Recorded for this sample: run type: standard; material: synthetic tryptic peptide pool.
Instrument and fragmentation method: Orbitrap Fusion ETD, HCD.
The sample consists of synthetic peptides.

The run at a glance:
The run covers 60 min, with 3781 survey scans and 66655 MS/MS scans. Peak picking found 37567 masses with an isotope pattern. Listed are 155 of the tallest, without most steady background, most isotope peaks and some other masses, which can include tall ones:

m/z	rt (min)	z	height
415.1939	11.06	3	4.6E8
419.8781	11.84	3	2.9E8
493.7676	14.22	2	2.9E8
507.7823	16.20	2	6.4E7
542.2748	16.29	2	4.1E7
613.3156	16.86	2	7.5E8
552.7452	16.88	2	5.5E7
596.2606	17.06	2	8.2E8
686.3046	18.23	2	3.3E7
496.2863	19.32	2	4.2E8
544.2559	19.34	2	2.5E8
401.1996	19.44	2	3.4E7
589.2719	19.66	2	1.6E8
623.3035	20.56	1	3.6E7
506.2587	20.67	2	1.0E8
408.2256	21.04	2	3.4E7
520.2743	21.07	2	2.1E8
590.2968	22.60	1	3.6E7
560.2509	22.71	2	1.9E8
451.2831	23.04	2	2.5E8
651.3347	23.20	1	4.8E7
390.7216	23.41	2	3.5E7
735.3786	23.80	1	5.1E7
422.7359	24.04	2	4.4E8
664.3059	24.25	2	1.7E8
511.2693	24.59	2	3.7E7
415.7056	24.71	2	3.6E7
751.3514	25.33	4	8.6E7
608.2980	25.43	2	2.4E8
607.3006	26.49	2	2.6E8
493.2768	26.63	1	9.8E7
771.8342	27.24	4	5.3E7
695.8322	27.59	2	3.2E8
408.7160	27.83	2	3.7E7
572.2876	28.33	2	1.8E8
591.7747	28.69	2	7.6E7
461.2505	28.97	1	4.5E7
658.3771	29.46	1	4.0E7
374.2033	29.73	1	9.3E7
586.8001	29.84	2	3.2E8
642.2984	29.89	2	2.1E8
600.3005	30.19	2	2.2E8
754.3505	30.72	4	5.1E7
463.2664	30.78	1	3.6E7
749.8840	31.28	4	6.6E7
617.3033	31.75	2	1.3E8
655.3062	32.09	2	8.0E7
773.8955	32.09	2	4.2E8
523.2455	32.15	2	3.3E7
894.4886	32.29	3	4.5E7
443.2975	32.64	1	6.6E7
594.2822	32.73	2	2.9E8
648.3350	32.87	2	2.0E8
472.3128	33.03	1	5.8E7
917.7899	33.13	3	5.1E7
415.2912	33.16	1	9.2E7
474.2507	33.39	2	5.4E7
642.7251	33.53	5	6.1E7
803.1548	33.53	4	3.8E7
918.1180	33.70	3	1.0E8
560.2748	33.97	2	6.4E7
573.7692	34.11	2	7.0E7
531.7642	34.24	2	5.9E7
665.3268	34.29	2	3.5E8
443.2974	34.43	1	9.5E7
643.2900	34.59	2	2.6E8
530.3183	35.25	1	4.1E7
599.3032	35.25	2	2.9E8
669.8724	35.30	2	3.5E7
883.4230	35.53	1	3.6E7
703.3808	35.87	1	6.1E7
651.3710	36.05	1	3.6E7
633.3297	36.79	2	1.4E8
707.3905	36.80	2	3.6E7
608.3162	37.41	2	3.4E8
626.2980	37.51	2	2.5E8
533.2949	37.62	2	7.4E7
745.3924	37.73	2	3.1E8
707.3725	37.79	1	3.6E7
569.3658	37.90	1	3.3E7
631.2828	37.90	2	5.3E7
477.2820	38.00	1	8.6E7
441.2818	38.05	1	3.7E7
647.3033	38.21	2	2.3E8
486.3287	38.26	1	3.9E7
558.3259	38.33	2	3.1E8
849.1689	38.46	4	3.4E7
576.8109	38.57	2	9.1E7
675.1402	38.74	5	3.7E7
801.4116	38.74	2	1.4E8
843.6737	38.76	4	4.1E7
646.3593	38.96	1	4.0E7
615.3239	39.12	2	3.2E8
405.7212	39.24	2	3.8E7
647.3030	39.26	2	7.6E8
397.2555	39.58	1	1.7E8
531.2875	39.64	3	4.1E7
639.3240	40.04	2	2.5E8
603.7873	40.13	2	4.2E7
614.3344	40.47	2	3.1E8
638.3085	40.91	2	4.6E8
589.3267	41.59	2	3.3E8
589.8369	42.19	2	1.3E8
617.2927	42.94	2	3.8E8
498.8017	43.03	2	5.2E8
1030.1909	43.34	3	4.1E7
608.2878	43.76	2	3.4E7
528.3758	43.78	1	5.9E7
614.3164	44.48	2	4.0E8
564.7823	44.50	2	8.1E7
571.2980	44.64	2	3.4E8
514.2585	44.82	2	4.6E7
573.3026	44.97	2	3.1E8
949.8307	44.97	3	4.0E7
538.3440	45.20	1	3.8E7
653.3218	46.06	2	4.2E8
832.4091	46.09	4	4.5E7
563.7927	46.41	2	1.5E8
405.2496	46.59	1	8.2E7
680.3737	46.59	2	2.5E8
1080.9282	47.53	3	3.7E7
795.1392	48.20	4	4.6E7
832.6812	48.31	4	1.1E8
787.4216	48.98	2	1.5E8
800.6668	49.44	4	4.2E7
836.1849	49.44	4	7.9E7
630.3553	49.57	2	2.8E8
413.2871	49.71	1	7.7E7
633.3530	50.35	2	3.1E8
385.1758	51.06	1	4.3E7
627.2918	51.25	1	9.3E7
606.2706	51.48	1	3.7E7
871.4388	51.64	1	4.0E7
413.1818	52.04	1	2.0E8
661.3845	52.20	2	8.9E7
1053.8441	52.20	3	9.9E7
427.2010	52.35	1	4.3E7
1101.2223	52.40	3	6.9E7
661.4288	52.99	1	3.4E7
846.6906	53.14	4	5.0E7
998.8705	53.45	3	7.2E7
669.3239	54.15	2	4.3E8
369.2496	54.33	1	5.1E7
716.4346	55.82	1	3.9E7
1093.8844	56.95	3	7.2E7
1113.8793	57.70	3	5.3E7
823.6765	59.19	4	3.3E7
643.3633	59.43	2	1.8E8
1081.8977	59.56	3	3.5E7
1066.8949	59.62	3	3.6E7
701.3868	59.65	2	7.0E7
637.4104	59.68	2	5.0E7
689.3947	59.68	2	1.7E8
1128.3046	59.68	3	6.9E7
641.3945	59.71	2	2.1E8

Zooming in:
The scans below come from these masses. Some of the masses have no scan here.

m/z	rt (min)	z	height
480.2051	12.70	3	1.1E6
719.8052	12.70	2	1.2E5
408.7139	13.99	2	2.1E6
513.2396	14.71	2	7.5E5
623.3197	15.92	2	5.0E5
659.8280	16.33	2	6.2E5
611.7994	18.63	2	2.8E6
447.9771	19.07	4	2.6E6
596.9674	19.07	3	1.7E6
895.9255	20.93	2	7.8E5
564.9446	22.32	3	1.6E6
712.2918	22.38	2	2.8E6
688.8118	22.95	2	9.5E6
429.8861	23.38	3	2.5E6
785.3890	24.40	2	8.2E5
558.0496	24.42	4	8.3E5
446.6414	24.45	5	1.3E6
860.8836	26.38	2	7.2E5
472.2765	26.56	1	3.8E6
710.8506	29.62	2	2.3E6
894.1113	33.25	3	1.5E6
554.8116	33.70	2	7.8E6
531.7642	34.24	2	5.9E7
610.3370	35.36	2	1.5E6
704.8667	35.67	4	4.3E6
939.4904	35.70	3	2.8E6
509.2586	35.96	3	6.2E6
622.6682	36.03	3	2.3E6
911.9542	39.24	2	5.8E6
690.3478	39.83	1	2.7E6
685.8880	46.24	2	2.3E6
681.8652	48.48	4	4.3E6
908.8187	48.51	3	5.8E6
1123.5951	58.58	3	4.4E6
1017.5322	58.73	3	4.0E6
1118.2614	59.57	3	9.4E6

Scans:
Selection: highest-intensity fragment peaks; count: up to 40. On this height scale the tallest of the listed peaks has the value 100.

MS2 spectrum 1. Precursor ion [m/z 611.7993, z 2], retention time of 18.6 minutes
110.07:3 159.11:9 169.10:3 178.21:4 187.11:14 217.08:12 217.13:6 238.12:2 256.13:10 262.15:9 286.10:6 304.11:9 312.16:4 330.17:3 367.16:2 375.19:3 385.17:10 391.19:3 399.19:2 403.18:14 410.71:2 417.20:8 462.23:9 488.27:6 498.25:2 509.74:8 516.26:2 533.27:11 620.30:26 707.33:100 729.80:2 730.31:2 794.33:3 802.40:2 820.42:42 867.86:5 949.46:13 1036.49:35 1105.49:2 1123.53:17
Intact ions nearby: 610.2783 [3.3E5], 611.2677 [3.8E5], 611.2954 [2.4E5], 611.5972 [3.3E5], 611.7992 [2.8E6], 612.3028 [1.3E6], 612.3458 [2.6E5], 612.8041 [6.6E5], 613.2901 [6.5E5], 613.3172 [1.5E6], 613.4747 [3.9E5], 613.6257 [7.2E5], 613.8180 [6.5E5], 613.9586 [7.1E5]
ID: VSSEISSAAESR
Reliability: very strong, 99%
Alternatives: n/a
What each peak is:
262.15: y2
391.19: y3
462.23: y4
533.27: y5
620.30: y6
707.33: y7
820.42: y8
410.71: y8^2
949.46: y9
1036.49: y10
1123.53: y11
187.11: b2
403.18: b4
516.26: b5
802.40: y8-H2O
509.74: y10-H2O^2
169.10: b2-H2O
256.13: b3-H2O
385.17: b4-H2O
498.25: b5-H2O
159.11: a2
375.19: a4
488.27: a5
217.08: int(SE)
286.10: int(SSE-H2O)
304.11: int(SSE)
312.16: int(SEI-H2O)
330.17: int(SEI)
417.20: int(SSEI)

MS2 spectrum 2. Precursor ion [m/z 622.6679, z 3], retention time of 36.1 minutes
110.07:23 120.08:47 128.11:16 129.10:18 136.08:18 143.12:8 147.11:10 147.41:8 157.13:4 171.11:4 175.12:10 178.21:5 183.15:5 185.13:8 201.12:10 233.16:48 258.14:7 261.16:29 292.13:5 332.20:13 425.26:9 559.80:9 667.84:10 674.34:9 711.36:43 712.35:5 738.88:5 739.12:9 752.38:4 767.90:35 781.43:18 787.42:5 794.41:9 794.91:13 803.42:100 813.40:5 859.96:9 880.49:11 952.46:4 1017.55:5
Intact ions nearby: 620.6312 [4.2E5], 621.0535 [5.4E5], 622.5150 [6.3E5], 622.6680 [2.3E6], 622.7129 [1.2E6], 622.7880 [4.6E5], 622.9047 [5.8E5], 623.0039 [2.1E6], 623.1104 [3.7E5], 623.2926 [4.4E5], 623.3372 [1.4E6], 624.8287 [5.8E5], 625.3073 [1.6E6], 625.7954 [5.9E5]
ID: FLALSSETHVNLEHLR
Reliability: very strong, 99%
Alternatives: n/a
What each peak is:
175.12: y1
425.26: y3
781.43: y6
880.49: y7
1017.55: y8
559.80: y9^2
667.84: y11^2
711.36: y12^2
767.90: y13^2
803.42: y14^2
859.96: y15^2
261.16: b2
332.20: b3
794.41: y14-H2O^2
794.91: y14-NH3^2
712.35: b13-H2O^2
233.16: a2
157.13: int(LA-CO)
185.13: int(LA)
201.12: int(LS)
110.07: H immonium
120.08: F immonium

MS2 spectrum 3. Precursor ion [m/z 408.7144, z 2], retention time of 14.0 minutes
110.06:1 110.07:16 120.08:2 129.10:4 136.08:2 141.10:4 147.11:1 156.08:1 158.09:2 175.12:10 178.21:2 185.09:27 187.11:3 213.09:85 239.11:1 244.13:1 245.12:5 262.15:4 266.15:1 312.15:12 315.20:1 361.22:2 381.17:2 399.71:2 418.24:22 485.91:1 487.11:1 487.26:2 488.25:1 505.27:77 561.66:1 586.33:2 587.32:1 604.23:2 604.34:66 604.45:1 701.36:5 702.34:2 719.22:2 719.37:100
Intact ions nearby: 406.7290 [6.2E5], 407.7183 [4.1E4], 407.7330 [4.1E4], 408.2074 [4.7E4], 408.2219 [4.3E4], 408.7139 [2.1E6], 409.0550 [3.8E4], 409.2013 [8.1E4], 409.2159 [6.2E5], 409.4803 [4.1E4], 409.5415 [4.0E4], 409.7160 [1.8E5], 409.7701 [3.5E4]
ID: PDVSGVSR
Reliability: very strong, 99%
Alternatives: n/a
What each peak is:
175.12: y1
262.15: y2
361.22: y3
418.24: y4
505.27: y5
604.34: y6
719.37: y7
213.09: b2
312.15: b3
158.09: y1-NH3
245.12: y2-NH3
487.26: y5-H2O
488.25: y5-NH3
586.33: y6-H2O
587.32: y6-NH3
701.36: y7-H2O
702.34: y7-NH3
381.17: b4-H2O
185.09: a2
399.71: p-H2O^2
187.11: int(VS)
244.13: int(VSG)

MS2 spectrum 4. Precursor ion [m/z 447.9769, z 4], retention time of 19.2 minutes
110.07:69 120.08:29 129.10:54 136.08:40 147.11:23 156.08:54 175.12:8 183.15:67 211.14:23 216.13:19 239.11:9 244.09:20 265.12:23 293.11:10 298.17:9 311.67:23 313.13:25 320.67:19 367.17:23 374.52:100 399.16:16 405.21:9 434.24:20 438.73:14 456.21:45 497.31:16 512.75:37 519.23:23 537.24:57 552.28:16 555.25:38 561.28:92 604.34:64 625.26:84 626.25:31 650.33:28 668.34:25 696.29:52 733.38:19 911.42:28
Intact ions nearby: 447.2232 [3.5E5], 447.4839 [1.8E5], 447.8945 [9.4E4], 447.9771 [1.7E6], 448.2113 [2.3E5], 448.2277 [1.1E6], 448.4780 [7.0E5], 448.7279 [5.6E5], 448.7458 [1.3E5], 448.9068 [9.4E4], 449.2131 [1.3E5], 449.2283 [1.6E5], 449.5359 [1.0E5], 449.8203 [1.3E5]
ID: TQHTSLPLSKAPENEH
Reliability: very strong, 99%
Alternatives: n/a
What each peak is:
156.08: y1
399.16: y3
625.26: y5
313.13: y5^2
696.29: y6
911.42: y8
456.21: y8^2
512.75: y9^2
561.28: y10^2
374.52: y10^3
367.17: b3
555.25: b5
668.34: b6
552.28: y10-H2O^2
537.24: b5-H2O
650.33: b6-H2O
183.15: int(LP-CO)
211.14: int(LP)
216.13: int(SK)
239.11: int(HT)
244.09: int(EN)
298.17: int(SLP)
497.31: int(PLSKA)
110.07: H immonium
626.25: y5+i

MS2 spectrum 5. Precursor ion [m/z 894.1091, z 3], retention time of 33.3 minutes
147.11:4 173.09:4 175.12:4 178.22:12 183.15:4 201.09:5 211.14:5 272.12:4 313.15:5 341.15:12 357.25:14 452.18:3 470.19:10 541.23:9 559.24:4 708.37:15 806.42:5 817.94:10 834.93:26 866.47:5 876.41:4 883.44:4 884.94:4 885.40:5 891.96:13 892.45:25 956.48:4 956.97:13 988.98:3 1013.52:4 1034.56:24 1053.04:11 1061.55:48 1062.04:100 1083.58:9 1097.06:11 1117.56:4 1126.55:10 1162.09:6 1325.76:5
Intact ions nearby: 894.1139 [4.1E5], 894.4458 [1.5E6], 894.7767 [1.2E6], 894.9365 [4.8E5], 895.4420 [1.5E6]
ID: EGTAEAPLENGGGGDSGAGALERGVAPIK
Reliability: strong, 90%
Alternatives: n/a
What each peak is:
147.11: y1
357.25: y3
1325.76: y14
806.42: y18^2
834.93: y19^2
891.96: y20^2
956.48: y21^2
1061.55: y23^2
1097.06: y24^2
559.24: b6
883.44: y20-NH3^2
1053.04: y23-NH3^2
341.15: b4-H2O
470.19: b5-H2O
272.12: int(AEA)
892.45: y20^2+i
1062.04: y23^2+i

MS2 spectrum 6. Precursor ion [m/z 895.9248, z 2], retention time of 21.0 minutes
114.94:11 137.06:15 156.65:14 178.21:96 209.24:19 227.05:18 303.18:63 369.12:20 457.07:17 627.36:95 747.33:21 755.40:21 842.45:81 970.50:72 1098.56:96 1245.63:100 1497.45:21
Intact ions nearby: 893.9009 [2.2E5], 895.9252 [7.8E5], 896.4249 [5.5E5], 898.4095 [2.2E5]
ID: GSENSAFQQSQGPAVQR
Reliability: strong, 90%
Alternatives: n/a
What each peak is:
303.18: y2
627.36: y6
755.40: y7
842.45: y8
970.50: y9
1098.56: y10
1245.63: y11

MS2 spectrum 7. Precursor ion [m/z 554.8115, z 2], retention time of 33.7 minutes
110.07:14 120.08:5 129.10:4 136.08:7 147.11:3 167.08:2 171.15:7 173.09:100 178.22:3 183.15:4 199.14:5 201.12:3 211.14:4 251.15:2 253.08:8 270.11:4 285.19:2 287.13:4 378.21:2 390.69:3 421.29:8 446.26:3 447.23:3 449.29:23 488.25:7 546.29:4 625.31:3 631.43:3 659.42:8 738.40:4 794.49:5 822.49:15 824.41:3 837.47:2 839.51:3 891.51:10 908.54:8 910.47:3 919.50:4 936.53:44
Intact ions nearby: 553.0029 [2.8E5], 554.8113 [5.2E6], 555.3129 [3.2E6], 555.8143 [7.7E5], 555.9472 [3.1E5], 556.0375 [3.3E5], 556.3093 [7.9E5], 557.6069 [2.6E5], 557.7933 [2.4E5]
ID: VVLHPLYNPG
Reliability: very strong, 99%
Alternatives: n/a
What each peak is:
173.09: y2
287.13: y3
910.47: y8
199.14: b2
449.29: b4
659.42: b6
822.49: b7
936.53: b8
270.11: y3-NH3
390.69: y7-NH3^2
447.23: y8-NH3^2
919.50: b8-NH3
171.15: a2
421.29: a4
631.43: a6
794.49: a7
908.54: a8
546.29: p-NH3^2
183.15: int(PL-CO)
211.14: int(PL)
251.15: int(LH)
488.25: int(PLYN)
110.07: H immonium
136.08: Y immonium

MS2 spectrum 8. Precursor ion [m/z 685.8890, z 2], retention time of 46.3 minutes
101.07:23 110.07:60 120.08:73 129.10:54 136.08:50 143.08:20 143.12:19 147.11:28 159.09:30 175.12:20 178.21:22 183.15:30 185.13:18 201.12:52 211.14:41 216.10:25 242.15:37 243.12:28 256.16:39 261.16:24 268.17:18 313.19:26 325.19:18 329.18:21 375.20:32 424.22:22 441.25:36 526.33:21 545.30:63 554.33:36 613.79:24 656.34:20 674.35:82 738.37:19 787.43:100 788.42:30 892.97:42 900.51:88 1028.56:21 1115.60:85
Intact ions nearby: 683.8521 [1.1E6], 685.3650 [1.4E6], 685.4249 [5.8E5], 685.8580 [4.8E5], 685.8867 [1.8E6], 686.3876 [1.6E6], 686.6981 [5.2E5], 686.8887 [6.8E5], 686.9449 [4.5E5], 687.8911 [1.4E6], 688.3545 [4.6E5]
ID: AALSQLLEGLNNK
Reliability: very strong, 99%
Alternatives: n/a
What each peak is:
147.11: y1
261.16: y2
375.20: y3
545.30: y5
674.35: y6
787.43: y7
900.51: y8
1028.56: y9
1115.60: y10
143.08: b2
256.16: b3
129.10: y1-H2O
656.34: y6-H2O
325.19: b4-H2O
185.13: int(AL)
201.12: int(LS)
216.10: int(SQ)
242.15: int(QL)
329.18: int(LSQ)
101.07: Q immonium

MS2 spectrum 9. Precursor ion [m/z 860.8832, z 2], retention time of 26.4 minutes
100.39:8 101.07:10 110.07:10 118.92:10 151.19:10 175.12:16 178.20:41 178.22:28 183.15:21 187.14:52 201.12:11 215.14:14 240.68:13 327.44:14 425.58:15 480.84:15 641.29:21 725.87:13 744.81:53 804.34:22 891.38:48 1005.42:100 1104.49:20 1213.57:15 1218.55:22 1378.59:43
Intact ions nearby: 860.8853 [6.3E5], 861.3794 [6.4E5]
ID: TLQC[+57.0215]NVNSYSSYER
Reliability: very strong, 99%
Alternatives: n/a
What each peak is:
175.12: y1
641.29: y5
804.34: y6
891.38: y7
1005.42: y8
1104.49: y9
215.14: b2
744.81: y12-H2O^2
187.14: a2
101.07: Q immonium

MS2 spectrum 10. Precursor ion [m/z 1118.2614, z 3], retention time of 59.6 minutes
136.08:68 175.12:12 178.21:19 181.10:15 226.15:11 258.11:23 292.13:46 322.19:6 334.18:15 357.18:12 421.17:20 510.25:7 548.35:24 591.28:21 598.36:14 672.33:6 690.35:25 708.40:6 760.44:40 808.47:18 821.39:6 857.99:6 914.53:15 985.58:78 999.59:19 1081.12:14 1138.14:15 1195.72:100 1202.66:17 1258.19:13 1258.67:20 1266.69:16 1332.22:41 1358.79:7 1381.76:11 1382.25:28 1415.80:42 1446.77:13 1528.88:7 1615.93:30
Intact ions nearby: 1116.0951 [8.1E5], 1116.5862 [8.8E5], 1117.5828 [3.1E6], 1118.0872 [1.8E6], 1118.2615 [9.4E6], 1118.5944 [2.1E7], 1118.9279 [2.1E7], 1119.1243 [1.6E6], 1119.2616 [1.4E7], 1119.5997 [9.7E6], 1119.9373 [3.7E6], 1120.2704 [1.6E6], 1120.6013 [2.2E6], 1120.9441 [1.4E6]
ID: GLYQEVMQENYGILVSLGYPIPKPDLIFR
Reliability: very strong, 99%
Alternatives: n/a
What each peak is:
175.12: y1
322.19: y2
548.35: y4
760.44: y6
985.58: y8
1195.72: y10
598.36: y10^2
1358.79: y11
1415.80: y12
708.40: y12^2
1528.88: y13
1615.93: y14
808.47: y14^2
857.99: y15^2
914.53: y16^2
999.59: y18^2
1081.12: y19^2
1138.14: y20^2
1202.66: y21^2
1266.69: y22^2
1332.22: y23^2
1381.76: y24^2
334.18: b3
591.28: b5
690.35: b6
821.39: b7
1258.19: y22-NH3^2
672.33: b6-H2O
226.15: int(PK)
258.11: int(QE)
292.13: int(YQ)
357.18: int(QEV)
421.17: int(YQE)
136.08: Y immonium
1258.67: y22-NH3^2+i
1382.25: y24^2+i

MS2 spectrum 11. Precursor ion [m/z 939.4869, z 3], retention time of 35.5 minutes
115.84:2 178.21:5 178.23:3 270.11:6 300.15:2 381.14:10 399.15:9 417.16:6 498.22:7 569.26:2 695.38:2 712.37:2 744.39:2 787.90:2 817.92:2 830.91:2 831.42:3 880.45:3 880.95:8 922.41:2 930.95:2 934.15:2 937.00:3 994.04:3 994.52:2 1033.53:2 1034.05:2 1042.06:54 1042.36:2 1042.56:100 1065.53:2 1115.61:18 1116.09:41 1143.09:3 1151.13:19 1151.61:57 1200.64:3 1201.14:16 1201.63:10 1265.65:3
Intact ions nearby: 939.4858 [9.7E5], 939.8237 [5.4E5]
ID: EGTEVAFPLLVSHRSQPQQPSQPQR
Reliability: strong, 90%
Alternatives: n/a
What each peak is:
712.37: y6
1065.53: y9
830.91: y14^2
880.45: y15^2
937.00: y16^2
1042.06: y18^2
1115.61: y19^2
1151.13: y20^2
1200.64: y21^2
417.16: b4
1033.53: y18-NH3^2
270.11: b3-H2O
399.15: b4-H2O
498.22: b5-H2O
569.26: b6-H2O
300.15: int(EVA)
831.42: y14^2+i
1034.05: y18-NH3^2+i
1042.56: y18^2+i
1116.09: y19^2+i

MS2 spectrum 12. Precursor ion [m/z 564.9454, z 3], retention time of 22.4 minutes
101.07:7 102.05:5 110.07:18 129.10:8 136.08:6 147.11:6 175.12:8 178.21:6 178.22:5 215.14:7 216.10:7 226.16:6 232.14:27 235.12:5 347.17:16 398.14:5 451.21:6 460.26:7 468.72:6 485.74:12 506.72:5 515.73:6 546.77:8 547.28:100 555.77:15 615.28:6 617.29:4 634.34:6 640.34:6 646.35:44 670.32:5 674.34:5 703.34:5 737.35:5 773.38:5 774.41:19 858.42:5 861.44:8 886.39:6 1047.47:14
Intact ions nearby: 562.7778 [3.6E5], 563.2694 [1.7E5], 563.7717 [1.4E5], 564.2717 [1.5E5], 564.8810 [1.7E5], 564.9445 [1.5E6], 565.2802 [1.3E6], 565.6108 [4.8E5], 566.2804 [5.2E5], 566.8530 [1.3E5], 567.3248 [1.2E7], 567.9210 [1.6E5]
ID: PKYDAQESQVSLDGR
Reliability: very strong, 99%
Alternatives: n/a
What each peak is:
175.12: y1
232.14: y2
347.17: y3
460.26: y4
547.28: y5
646.35: y6
774.41: y7
861.44: y8
226.16: b2
703.34: b6
1047.47: b9
617.29: b11^2
451.21: b8-H2O^2
515.73: b9-NH3^2
216.10: int(SQ)
101.07: Q immonium
102.05: E immonium
136.08: Y immonium

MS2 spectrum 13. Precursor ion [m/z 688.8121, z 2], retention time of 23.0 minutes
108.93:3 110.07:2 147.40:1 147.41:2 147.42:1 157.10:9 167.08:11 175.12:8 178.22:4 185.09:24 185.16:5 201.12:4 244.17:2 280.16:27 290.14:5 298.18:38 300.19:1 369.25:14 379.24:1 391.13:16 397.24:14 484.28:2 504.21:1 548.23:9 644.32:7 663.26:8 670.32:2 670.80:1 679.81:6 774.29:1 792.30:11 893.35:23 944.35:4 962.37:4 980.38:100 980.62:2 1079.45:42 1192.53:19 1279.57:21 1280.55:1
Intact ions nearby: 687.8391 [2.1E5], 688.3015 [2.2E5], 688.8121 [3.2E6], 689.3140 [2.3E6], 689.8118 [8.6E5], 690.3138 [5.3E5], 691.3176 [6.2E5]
ID: PSLVSTEDEEDR
Reliability: very strong, 99%
Alternatives: n/a
What each peak is:
175.12: y1
290.14: y2
548.23: y4
663.26: y5
792.30: y6
893.35: y7
980.38: y8
1079.45: y9
1192.53: y10
1279.57: y11
185.09: b2
298.18: b3
397.24: b4
484.28: b5
774.29: y6-H2O
962.37: y8-H2O
167.08: b2-H2O
280.16: b3-H2O
379.24: b4-H2O
157.10: a2
369.25: a4
679.81: p-H2O^2
201.12: int(SL)
300.19: int(SLV)
1280.55: y11+i

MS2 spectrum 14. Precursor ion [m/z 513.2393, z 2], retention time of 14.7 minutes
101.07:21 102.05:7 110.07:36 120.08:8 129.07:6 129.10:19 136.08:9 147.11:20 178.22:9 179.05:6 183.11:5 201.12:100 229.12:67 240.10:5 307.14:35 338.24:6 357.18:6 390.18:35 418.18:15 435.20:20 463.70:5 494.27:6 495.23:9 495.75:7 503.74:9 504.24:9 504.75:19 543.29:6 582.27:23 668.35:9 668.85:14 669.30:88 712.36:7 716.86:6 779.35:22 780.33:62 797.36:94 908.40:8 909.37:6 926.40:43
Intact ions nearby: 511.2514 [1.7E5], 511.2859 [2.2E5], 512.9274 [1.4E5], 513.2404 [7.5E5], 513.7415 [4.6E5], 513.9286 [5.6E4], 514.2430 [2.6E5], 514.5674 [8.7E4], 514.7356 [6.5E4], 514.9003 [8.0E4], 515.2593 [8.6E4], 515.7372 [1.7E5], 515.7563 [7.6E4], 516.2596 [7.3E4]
ID: VEQSFQC[+57.0215]K
Reliability: very strong, 99%
Alternatives: n/a
What each peak is:
147.11: y1
307.14: y2
435.20: y3
582.27: y4
669.30: y5
797.36: y6
926.40: y7
463.70: y7^2
229.12: b2
357.18: b3
129.10: y1-H2O
418.18: y3-NH3
779.35: y6-H2O
780.33: y6-NH3
390.18: y6-H2O^2
908.40: y7-H2O
909.37: y7-NH3
201.12: a2
504.24: p-H2O^2
101.07: Q immonium
102.05: E immonium
120.08: F immonium

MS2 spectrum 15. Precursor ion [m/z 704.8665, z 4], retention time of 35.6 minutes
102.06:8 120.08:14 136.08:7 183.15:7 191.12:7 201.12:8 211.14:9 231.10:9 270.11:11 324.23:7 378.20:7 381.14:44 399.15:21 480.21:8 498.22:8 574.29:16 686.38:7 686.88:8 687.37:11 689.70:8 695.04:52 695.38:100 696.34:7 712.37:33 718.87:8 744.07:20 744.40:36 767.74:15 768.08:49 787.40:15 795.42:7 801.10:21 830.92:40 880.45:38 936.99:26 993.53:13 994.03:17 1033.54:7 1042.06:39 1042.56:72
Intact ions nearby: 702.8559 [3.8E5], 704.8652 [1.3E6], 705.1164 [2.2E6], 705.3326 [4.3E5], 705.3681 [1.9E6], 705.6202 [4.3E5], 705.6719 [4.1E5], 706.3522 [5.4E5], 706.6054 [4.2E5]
Same neutral mass as scan 11, at another charge and at about the same time. Shared peaks include that scan's y6, y14^2, y15^2, y16^2 and y18^2.
ID: EGTEVAFPLLVSHRSQPQQPSQPQR
Reliability: strong, 90%
Alternatives: n/a
What each peak is:
712.37: y6
718.87: y12^2
787.40: y13^2
830.92: y14^2
880.45: y15^2
936.99: y16^2
993.53: y17^2
1042.06: y18^2
695.04: y18^3
744.07: y19^3
767.74: y20^3
1033.54: y18-NH3^2
270.11: b3-H2O
399.15: b4-H2O
498.22: b5-H2O
102.06: a1
183.15: int(PL-CO)
211.14: int(PL)
231.10: int(TE)
324.23: int(PLL)
120.08: F immonium
695.38: y18^3+i
744.40: y19^3+i
994.03: y17^2+i
1042.56: y18^2+i

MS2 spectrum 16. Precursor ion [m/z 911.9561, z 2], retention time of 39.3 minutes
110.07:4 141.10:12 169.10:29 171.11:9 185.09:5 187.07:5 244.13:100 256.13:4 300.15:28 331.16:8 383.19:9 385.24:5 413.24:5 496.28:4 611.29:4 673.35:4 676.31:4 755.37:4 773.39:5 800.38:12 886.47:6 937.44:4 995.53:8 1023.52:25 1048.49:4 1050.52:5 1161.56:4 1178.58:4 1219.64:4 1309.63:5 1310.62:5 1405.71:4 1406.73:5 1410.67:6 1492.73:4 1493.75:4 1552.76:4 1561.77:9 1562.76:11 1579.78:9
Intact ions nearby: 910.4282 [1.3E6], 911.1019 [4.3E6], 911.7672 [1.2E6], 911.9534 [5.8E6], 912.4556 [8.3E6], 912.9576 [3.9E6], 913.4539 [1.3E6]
ID: LGELTMQLHPVADSSPAG
Reliability: very strong, 99%
Alternatives: n/a
What each peak is:
244.13: y3
331.16: y4
800.38: y9
937.44: y10
1050.52: y11
1178.58: y12
1309.63: y13
1410.67: y14
171.11: b2
300.15: b3
413.24: b4
773.39: b7
886.47: b8
1023.52: b9
1219.64: b11
1405.71: b13
1492.73: b14
1579.78: b15
1161.56: y12-NH3
496.28: b5-H2O
755.37: b7-H2O
1561.77: b15-H2O
1562.76: b15-NH3
385.24: a4
995.53: a9
141.10: int(PA-CO)
169.10: int(PA)
185.09: int(SP)
187.07: int(GE)
256.13: int(SPA)
383.19: int(PVAD)
110.07: H immonium
1310.62: y13+i
1406.73: b13+i
1493.75: b14+i

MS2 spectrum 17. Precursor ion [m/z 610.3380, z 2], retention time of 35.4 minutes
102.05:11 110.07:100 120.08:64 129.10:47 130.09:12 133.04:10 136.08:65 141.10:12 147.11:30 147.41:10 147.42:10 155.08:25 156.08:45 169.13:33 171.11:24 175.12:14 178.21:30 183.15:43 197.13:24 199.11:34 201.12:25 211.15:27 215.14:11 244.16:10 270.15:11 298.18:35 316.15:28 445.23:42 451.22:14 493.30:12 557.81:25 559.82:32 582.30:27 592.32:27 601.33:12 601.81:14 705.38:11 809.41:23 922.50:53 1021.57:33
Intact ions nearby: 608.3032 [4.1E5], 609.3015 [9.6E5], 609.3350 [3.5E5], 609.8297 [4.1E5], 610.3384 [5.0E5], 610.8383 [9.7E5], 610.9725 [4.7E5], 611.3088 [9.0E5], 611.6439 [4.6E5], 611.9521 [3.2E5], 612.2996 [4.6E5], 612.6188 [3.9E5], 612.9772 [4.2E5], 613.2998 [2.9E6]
ID: TPVLQVHPLES
Reliability: very strong, 99%
Alternatives: n/a
What each peak is:
445.23: y4
582.30: y5
809.41: y7
922.50: y8
1021.57: y9
559.82: y10^2
199.11: b2
298.18: b3
493.30: b9^2
557.81: b10^2
171.11: a2
601.33: p-H2O^2
601.81: p-NH3^2
169.13: int(PV-CO)
183.15: int(PL-CO)
197.13: int(PV)
211.15: int(PL)
102.05: E immonium
110.07: H immonium

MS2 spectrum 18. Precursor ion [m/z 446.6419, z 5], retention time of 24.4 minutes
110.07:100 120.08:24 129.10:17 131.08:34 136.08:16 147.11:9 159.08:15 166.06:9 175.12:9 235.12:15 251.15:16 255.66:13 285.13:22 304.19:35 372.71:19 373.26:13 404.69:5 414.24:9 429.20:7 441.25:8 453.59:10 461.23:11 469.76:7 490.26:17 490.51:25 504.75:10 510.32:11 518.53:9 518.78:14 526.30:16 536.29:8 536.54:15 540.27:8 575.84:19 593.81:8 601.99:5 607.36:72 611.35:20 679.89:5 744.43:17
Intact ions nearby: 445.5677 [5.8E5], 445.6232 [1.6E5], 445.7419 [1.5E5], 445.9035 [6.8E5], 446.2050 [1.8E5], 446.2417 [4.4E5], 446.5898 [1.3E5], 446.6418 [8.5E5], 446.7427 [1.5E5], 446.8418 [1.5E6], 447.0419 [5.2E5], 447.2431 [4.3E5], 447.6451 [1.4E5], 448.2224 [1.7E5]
ID: SALHEVYAHAVLGHHPHVVR
Reliability: very strong, 99%
Alternatives: n/a
What each peak is:
175.12: y1
373.26: y3
510.32: y4
255.66: y4^2
607.36: y5
304.19: y5^2
744.43: y6
441.25: y7^2
469.76: y8^2
526.30: y9^2
575.84: y10^2
611.35: y11^2
679.89: y12^2
453.59: y12^3
159.08: b2
504.75: b9^2
540.27: b10^2
131.08: a2
235.12: int(HP)
251.15: int(LH)
429.20: int(GHHP)
110.07: H immonium
136.08: Y immonium

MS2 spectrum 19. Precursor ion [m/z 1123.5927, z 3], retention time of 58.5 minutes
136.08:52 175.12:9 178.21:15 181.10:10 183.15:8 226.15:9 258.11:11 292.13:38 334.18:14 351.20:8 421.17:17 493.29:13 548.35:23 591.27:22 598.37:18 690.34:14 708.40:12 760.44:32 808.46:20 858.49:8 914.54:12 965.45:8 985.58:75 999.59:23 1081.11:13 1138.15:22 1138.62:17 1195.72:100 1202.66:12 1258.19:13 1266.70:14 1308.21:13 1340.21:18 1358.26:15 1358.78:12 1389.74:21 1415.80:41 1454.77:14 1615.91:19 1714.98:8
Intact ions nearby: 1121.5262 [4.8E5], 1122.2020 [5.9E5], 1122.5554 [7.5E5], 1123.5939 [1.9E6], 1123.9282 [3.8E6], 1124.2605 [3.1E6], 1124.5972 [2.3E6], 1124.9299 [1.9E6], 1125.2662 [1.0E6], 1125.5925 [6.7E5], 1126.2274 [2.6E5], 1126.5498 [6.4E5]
Relative to scan 10, this peptide measures about 15.99 Da heavier. Shared peaks include that scan's y14, y14^2, y16^2, y18^2, y19^2, y20^2, y21^2 and y22^2. Shifted by that mass, divided by the ion's charge: scan 10's y23^2 to 1340.21, y24^2 to 1389.74.
ID: GLYQEVM[+15.9949]QENYGILVSLGYPIPKPDLIFR
Reliability: very strong, 99%
Alternatives: n/a
What each peak is:
175.12: y1
548.35: y4
760.44: y6
985.58: y8
493.29: y8^2
1195.72: y10
598.37: y10^2
1358.78: y11
1415.80: y12
708.40: y12^2
1615.91: y14
808.46: y14^2
1714.98: y15
914.54: y16^2
999.59: y18^2
1081.11: y19^2
1138.15: y20^2
1202.66: y21^2
1266.70: y22^2
1340.21: y23^2
1389.74: y24^2
334.18: b3
591.27: b5
690.34: b6
965.45: b8
1258.19: y22-NH3^2
1308.21: y23-CH4SO^2
226.15: int(PK)
258.11: int(QE)
292.13: int(YQ)
421.17: int(YQE)
136.08: Y immonium

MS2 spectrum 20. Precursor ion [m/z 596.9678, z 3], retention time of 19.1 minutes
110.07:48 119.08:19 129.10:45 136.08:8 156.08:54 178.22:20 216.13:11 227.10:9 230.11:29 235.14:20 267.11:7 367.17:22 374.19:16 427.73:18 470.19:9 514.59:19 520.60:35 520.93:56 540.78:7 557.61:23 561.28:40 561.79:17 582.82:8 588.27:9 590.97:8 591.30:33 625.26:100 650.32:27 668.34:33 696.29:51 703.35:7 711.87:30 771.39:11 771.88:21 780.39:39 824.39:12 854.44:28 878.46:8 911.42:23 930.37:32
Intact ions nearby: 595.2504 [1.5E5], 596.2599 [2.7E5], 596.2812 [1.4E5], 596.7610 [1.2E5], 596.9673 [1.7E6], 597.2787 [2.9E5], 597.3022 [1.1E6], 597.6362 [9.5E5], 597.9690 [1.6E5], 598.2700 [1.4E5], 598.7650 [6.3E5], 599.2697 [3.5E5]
The same neutral mass as scan 4, in a different charge state and at about the same time. Recurring here: scan 4's b3, b6, y1, y5, y6, y8 and y10^2.
ID: TQHTSLPLSKAPENEH
Reliability: very strong, 99%
Alternatives: n/a
What each peak is:
156.08: y1
625.26: y5
696.29: y6
824.39: y7
911.42: y8
561.28: y10^2
711.87: y13^2
780.39: y14^2
520.60: y14^3
230.11: b2
367.17: b3
668.34: b6
878.46: b8
582.82: b11^2
267.11: y2-H2O
703.35: y13-NH3^2
771.39: y14-H2O^2
771.88: y14-NH3^2
650.32: b6-H2O
374.19: b7-H2O^2
590.97: p-H2O^3
591.30: p-NH3^3
216.13: int(SK)
227.10: int(PE)
470.19: int(PENE)
110.07: H immonium
520.93: y14^3+i
561.79: y10^2+i

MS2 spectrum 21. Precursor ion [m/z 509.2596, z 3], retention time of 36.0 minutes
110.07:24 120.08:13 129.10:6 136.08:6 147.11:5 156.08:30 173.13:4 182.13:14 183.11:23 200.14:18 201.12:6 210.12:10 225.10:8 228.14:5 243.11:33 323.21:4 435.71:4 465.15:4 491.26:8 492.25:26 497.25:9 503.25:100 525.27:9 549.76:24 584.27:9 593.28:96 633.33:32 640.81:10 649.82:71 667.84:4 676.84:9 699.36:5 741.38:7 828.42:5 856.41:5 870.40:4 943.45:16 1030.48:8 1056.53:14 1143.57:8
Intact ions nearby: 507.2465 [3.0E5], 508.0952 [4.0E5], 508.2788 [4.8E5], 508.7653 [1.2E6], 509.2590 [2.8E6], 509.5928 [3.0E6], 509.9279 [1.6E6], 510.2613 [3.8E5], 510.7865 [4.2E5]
ID: QVLSDLQRDLDSH
Reliability: very strong, 99%
Alternatives: n/a
What each peak is:
156.08: y1
243.11: y2
870.40: y7
435.71: y7^2
492.25: y8^2
549.76: y9^2
593.28: y10^2
649.82: y11^2
699.36: y12^2
228.14: b2
225.10: y2-H2O
584.27: y10-H2O^2
640.81: y11-H2O^2
210.12: b2-H2O
323.21: b3-H2O
525.27: b5-H2O
633.33: b11-H2O^2
676.84: b12-H2O^2
200.14: a2
503.25: p-H2O^3
173.13: int(LS-CO)
183.11: int(LS-H2O)
201.12: int(LS)
110.07: H immonium

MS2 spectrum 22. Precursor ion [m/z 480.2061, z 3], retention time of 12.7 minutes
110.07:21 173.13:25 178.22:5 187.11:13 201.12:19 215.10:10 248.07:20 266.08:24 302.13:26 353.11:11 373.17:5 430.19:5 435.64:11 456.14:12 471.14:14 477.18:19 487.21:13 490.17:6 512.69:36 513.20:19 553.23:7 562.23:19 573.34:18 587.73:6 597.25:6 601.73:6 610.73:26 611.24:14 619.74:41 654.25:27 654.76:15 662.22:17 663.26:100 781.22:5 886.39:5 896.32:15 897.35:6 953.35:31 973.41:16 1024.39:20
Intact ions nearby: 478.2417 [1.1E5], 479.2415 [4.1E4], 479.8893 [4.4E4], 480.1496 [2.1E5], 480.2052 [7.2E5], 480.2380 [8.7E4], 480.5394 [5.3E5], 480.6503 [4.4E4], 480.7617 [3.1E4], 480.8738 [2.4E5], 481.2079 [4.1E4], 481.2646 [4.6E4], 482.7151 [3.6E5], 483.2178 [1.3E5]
ID: ISDVAGPHGDHSC[+57.0215]S
Reliability: very strong, 99%
Alternatives: n/a
What each peak is:
266.08: y2
353.11: y3
490.17: y4
662.22: y6
896.32: y8
953.35: y9
477.18: y9^2
1024.39: y10
512.69: y10^2
562.23: y11^2
619.74: y12^2
663.26: y13^2
201.12: b2
248.07: y2-H2O
553.23: y11-H2O^2
610.73: y12-H2O^2
654.25: y13-H2O^2
173.13: a2
187.11: int(DV-CO)
215.10: int(DV)
302.13: int(SDV)
373.17: int(SDVA)
110.07: H immonium
513.20: y10^2+i
611.24: y12-H2O^2+i
654.76: y13-H2O^2+i

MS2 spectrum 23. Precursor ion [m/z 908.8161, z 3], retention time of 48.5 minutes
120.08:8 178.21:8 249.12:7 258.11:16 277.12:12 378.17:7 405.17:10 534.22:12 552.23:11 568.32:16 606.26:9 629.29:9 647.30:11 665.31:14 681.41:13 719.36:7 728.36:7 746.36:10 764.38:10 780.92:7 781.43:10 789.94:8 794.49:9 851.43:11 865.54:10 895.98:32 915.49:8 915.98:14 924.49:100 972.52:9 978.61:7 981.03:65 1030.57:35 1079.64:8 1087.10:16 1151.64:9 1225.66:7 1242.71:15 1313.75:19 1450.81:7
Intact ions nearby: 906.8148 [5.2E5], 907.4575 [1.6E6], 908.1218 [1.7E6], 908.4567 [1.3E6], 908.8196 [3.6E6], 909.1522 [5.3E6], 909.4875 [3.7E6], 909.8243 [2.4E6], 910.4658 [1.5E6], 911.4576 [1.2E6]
ID: SSTFELVLGPDQHAYTLALLGNHLK
Reliability: very strong, 99%
Alternatives: n/a
What each peak is:
568.32: y5
681.41: y6
794.49: y7
978.61: y9
1079.64: y10
1242.71: y11
1313.75: y12
1450.81: y13
789.94: y14^2
895.98: y16^2
924.49: y17^2
981.03: y18^2
1030.57: y19^2
1087.10: y20^2
1151.64: y21^2
552.23: b5
665.31: b6
764.38: b7
780.92: y14-H2O^2
781.43: y14-NH3^2
915.49: y17-H2O^2
915.98: y17-NH3^2
972.52: y18-NH3^2
258.11: b3-H2O
405.17: b4-H2O
534.22: b5-H2O
647.30: b6-H2O
746.36: b7-H2O
249.12: int(TF)
277.12: int(FE)
378.17: int(TFE)
120.08: F immonium

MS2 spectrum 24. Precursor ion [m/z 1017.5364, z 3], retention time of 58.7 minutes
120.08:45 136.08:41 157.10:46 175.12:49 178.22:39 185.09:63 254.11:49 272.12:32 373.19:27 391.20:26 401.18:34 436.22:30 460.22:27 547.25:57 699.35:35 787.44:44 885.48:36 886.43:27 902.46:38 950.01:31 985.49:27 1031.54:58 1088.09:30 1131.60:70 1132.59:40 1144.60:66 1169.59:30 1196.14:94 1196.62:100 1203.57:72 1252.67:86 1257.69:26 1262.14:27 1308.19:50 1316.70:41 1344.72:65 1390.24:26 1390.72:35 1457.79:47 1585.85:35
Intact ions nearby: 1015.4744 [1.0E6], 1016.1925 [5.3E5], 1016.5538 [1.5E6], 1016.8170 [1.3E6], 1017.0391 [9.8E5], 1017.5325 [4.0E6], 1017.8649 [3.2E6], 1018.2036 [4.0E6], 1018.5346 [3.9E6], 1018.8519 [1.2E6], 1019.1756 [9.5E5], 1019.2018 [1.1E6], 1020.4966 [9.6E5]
ID: SPSFQLESLYEAIQLSLKNDQNSGLIR
Reliability: very strong, 99%
Alternatives: n/a
What each peak is:
175.12: y1
787.44: y7
902.46: y8
1144.60: y10
1257.69: y11
1344.72: y12
1457.79: y13
1585.85: y14
885.48: y16^2
950.01: y17^2
1031.54: y18^2
1088.09: y19^2
1131.60: y20^2
1196.14: y21^2
1252.67: y22^2
1316.70: y23^2
1390.24: y24^2
185.09: b2
272.12: b3
547.25: b5
1132.59: b20^2
1196.62: b21^2
1308.19: y23-NH3^2
254.11: b3-H2O
401.18: b4-H2O
157.10: a2
460.22: int(PSFQ)
120.08: F immonium
136.08: Y immonium
1390.72: y24^2+i

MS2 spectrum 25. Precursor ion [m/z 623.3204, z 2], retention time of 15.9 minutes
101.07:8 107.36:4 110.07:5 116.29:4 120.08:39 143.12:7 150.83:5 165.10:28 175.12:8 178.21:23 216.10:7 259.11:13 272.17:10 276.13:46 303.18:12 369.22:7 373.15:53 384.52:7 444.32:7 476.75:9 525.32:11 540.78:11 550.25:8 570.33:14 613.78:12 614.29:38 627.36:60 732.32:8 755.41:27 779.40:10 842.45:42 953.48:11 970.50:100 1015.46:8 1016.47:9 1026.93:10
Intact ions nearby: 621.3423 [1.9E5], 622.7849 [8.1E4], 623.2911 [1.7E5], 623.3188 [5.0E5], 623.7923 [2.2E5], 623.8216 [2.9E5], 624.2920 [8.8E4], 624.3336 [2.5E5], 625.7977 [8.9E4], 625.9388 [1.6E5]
Against scan 6, this peptide measures about 545.21 Da lighter. Recurring here: that scan's y2, y6, y7, y8 and y9.
ID: FQQSQGPAVQR
Reliability: very strong, 99%
Alternatives: n/a
What each peak is:
175.12: y1
303.18: y2
570.33: y5
627.36: y6
755.41: y7
842.45: y8
970.50: y9
276.13: b2
953.48: y9-NH3
476.75: y9-H2O^2
540.78: y10-H2O^2
259.11: b2-NH3
216.10: int(QS)
101.07: Q immonium
120.08: F immonium

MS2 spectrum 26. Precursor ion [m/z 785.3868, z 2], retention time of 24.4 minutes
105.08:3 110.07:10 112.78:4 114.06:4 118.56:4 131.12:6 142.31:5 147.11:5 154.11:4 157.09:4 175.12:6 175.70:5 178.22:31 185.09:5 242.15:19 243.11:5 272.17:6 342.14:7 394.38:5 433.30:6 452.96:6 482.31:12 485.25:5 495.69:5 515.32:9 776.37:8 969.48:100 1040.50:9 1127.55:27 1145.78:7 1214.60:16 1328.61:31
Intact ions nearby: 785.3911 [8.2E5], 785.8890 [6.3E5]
ID: LQNSSAPC[+57.0215]TEPLPR
Reliability: very strong, 99%
Alternatives: n/a
What each peak is:
175.12: y1
272.17: y2
482.31: y4
969.48: y8
485.25: y8^2
1040.50: y9
1127.55: y10
1214.60: y11
1328.61: y12
242.15: b2
776.37: p-H2O^2
243.11: int(QN)

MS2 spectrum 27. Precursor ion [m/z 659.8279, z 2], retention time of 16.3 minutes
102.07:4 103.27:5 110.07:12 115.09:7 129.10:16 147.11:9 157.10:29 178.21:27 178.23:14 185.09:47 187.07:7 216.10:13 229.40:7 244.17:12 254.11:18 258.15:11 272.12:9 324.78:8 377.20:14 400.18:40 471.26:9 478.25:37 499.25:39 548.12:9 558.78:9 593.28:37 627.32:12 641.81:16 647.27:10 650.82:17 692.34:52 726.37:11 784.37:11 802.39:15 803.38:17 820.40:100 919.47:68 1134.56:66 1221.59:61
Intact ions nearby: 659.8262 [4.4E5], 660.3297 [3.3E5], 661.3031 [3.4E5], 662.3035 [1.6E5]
ID: PSSQVQVDTTEK
Reliability: very strong, 99%
Alternatives: n/a
What each peak is:
147.11: y1
377.20: y3
478.25: y4
593.28: y5
692.34: y6
820.40: y7
919.47: y8
1134.56: y10
1221.59: y11
185.09: b2
272.12: b3
400.18: b4
499.25: b5
627.32: b6
726.37: b7
129.10: y1-H2O
258.15: y2-H2O
802.39: y7-H2O
803.38: y7-NH3
558.78: y10-H2O^2
254.11: b3-H2O
157.10: a2
471.26: a5
650.82: p-H2O^2
216.10: int(SQ)

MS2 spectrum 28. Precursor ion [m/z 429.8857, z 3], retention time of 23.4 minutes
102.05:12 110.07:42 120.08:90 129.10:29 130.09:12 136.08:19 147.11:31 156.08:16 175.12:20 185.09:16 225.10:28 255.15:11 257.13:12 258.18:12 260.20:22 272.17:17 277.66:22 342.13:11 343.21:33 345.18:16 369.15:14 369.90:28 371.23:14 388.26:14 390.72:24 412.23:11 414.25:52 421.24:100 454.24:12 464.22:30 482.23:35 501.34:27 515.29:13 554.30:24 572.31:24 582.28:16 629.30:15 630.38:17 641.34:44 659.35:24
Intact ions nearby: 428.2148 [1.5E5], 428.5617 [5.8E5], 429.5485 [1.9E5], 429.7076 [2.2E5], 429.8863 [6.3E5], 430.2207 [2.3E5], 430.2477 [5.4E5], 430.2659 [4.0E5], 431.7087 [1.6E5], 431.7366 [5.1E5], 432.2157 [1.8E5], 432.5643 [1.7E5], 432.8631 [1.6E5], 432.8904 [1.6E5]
ID: SHGSIFSGTAAPR
Reliability: very strong, 99%
Alternatives: n/a
What each peak is:
175.12: y1
272.17: y2
343.21: y3
414.25: y4
515.29: y5
572.31: y6
659.35: y7
225.10: b2
369.15: b4
482.23: b5
629.30: b6
255.15: y2-NH3
554.30: y6-H2O
277.66: y6-H2O^2
641.34: y7-H2O
464.22: b5-H2O
454.24: a5
110.07: H immonium
120.08: F immonium

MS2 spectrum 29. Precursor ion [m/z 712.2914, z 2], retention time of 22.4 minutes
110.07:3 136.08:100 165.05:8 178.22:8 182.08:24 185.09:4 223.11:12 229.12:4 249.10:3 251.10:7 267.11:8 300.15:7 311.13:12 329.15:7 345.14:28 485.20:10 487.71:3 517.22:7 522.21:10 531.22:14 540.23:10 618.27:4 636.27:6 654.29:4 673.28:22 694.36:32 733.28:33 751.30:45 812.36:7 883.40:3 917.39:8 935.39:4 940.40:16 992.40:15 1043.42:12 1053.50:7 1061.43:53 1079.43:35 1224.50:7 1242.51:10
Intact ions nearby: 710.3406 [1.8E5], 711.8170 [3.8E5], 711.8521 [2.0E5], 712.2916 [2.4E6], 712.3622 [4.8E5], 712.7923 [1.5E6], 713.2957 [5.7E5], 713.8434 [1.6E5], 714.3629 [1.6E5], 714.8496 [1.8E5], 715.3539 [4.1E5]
ID: EHGPNTDPSGSYY
Reliability: very strong, 99%
Alternatives: n/a
What each peak is:
182.08: y1
345.14: y2
673.28: y6
267.11: b2
636.27: b6
751.30: b7
935.39: b9
992.40: b10
1079.43: b11
540.23: b11^2
1242.51: b12
249.10: b2-H2O
517.22: b5-H2O
618.27: b6-H2O
733.28: b7-H2O
917.39: b9-H2O
487.71: b10-H2O^2
1061.43: b11-H2O
531.22: b11-H2O^2
1224.50: b12-H2O
185.09: int(PS)
223.11: int(SY-CO)
251.10: int(SY)
329.15: int(PSGS)
110.07: H immonium
136.08: Y immonium

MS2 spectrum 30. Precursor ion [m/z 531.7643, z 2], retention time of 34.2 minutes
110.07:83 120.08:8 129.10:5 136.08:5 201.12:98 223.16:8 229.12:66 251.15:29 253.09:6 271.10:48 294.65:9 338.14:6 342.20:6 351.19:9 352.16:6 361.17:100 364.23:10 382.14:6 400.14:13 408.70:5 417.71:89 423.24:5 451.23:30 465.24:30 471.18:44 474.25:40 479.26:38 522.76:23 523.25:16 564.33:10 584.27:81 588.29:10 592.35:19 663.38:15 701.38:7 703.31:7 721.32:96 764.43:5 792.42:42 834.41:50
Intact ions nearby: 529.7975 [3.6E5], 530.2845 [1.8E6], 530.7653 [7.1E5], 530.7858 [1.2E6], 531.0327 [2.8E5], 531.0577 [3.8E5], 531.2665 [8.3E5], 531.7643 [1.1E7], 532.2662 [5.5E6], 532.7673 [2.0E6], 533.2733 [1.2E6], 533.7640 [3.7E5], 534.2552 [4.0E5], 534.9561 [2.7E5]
ID: DILHLAEHD
Reliability: very strong, 99%
Alternatives: n/a
What each peak is:
271.10: y2
400.14: y3
471.18: y4
584.27: y5
721.32: y6
361.17: y6^2
834.41: y7
417.71: y7^2
474.25: y8^2
229.12: b2
342.20: b3
479.26: b4
592.35: b5
663.38: b6
792.42: b7
465.24: b8^2
253.09: y2-H2O
382.14: y3-H2O
703.31: y6-H2O
352.16: y6-H2O^2
408.70: y7-H2O^2
201.12: a2
764.43: a7
522.76: p-H2O^2
523.25: p-NH3^2
223.16: int(LH-CO)
251.15: int(LH)
338.14: int(AEH)
364.23: int(ILH)
451.23: int(HLAE)
110.07: H immonium

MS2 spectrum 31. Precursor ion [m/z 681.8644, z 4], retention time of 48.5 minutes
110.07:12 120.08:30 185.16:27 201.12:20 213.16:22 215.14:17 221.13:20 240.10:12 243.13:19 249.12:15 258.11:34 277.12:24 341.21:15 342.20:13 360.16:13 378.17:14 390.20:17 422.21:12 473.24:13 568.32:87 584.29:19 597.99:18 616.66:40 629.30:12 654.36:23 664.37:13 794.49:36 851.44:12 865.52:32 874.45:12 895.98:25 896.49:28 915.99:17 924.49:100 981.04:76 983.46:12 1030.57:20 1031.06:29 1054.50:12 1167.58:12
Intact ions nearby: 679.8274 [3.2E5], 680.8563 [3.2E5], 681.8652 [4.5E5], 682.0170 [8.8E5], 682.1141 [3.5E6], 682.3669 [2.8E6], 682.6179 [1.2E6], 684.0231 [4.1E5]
Same neutral mass as scan 23, at another charge and at about the same time. Recurring here: that scan's y5, y7, y16^2, y17^2, y18^2 and y19^2.
ID: SSTFELVLGPDQHAYTLALLGNHLK
Reliability: strong, 90%
Alternatives: n/a
What each peak is:
568.32: y5
341.21: y6^2
794.49: y7
865.52: y8
895.98: y16^2
924.49: y17^2
616.66: y17^3
981.04: y18^2
654.36: y18^3
1030.57: y19^2
664.37: y6-NH3
915.99: y17-NH3^2
258.11: b3-H2O
185.16: int(LV-CO)
213.16: int(LV)
215.14: int(TL)
221.13: int(TF-CO)
243.13: int(EL)
249.12: int(TF)
277.12: int(FE)
342.20: int(ELV)
360.16: int(TFE-H2O)
378.17: int(TFE)
390.20: int(FEL)
422.21: int(LGNH)
110.07: H immonium
120.08: F immonium
896.49: y16^2+i
1031.06: y19^2+i

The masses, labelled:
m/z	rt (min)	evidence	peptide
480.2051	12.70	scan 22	ISDVAGPHGDHSC[+57.0215]S
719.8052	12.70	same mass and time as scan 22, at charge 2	ISDVAGPHGDHSC[+57.0215]S
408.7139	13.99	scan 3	PDVSGVSR
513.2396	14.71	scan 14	VEQSFQC[+57.0215]K
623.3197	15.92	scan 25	FQQSQGPAVQR
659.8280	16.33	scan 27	PSSQVQVDTTEK
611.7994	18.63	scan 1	VSSEISSAAESR
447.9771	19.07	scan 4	TQHTSLPLSKAPENEH
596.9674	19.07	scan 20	TQHTSLPLSKAPENEH
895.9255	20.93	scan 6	GSENSAFQQSQGPAVQR
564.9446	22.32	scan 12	PKYDAQESQVSLDGR
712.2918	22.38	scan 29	EHGPNTDPSGSYY
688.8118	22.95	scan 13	PSLVSTEDEEDR
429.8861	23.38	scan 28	SHGSIFSGTAAPR
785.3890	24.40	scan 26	LQNSSAPC[+57.0215]TEPLPR
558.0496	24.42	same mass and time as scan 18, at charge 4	SALHEVYAHAVLGHHPHVVR
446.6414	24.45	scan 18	SALHEVYAHAVLGHHPHVVR
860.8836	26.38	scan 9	TLQC[+57.0215]NVNSYSSYER
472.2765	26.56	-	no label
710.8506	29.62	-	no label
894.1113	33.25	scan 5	EGTAEAPLENGGGGDSGAGALERGVAPIK
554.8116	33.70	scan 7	VVLHPLYNPG
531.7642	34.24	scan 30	DILHLAEHD
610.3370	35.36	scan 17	TPVLQVHPLES
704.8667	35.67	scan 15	EGTEVAFPLLVSHRSQPQQPSQPQR
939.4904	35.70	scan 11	EGTEVAFPLLVSHRSQPQQPSQPQR
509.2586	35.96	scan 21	QVLSDLQRDLDSH
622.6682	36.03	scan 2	FLALSSETHVNLEHLR
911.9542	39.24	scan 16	LGELTMQLHPVADSSPAG
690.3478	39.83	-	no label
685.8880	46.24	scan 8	AALSQLLEGLNNK
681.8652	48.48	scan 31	SSTFELVLGPDQHAYTLALLGNHLK
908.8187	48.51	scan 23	SSTFELVLGPDQHAYTLALLGNHLK
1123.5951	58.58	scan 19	GLYQEVM[+15.9949]QENYGILVSLGYPIPKPDLIFR
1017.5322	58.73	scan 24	SPSFQLESLYEAIQLSLKNDQNSGLIR
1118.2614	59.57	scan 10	GLYQEVMQENYGILVSLGYPIPKPDLIFR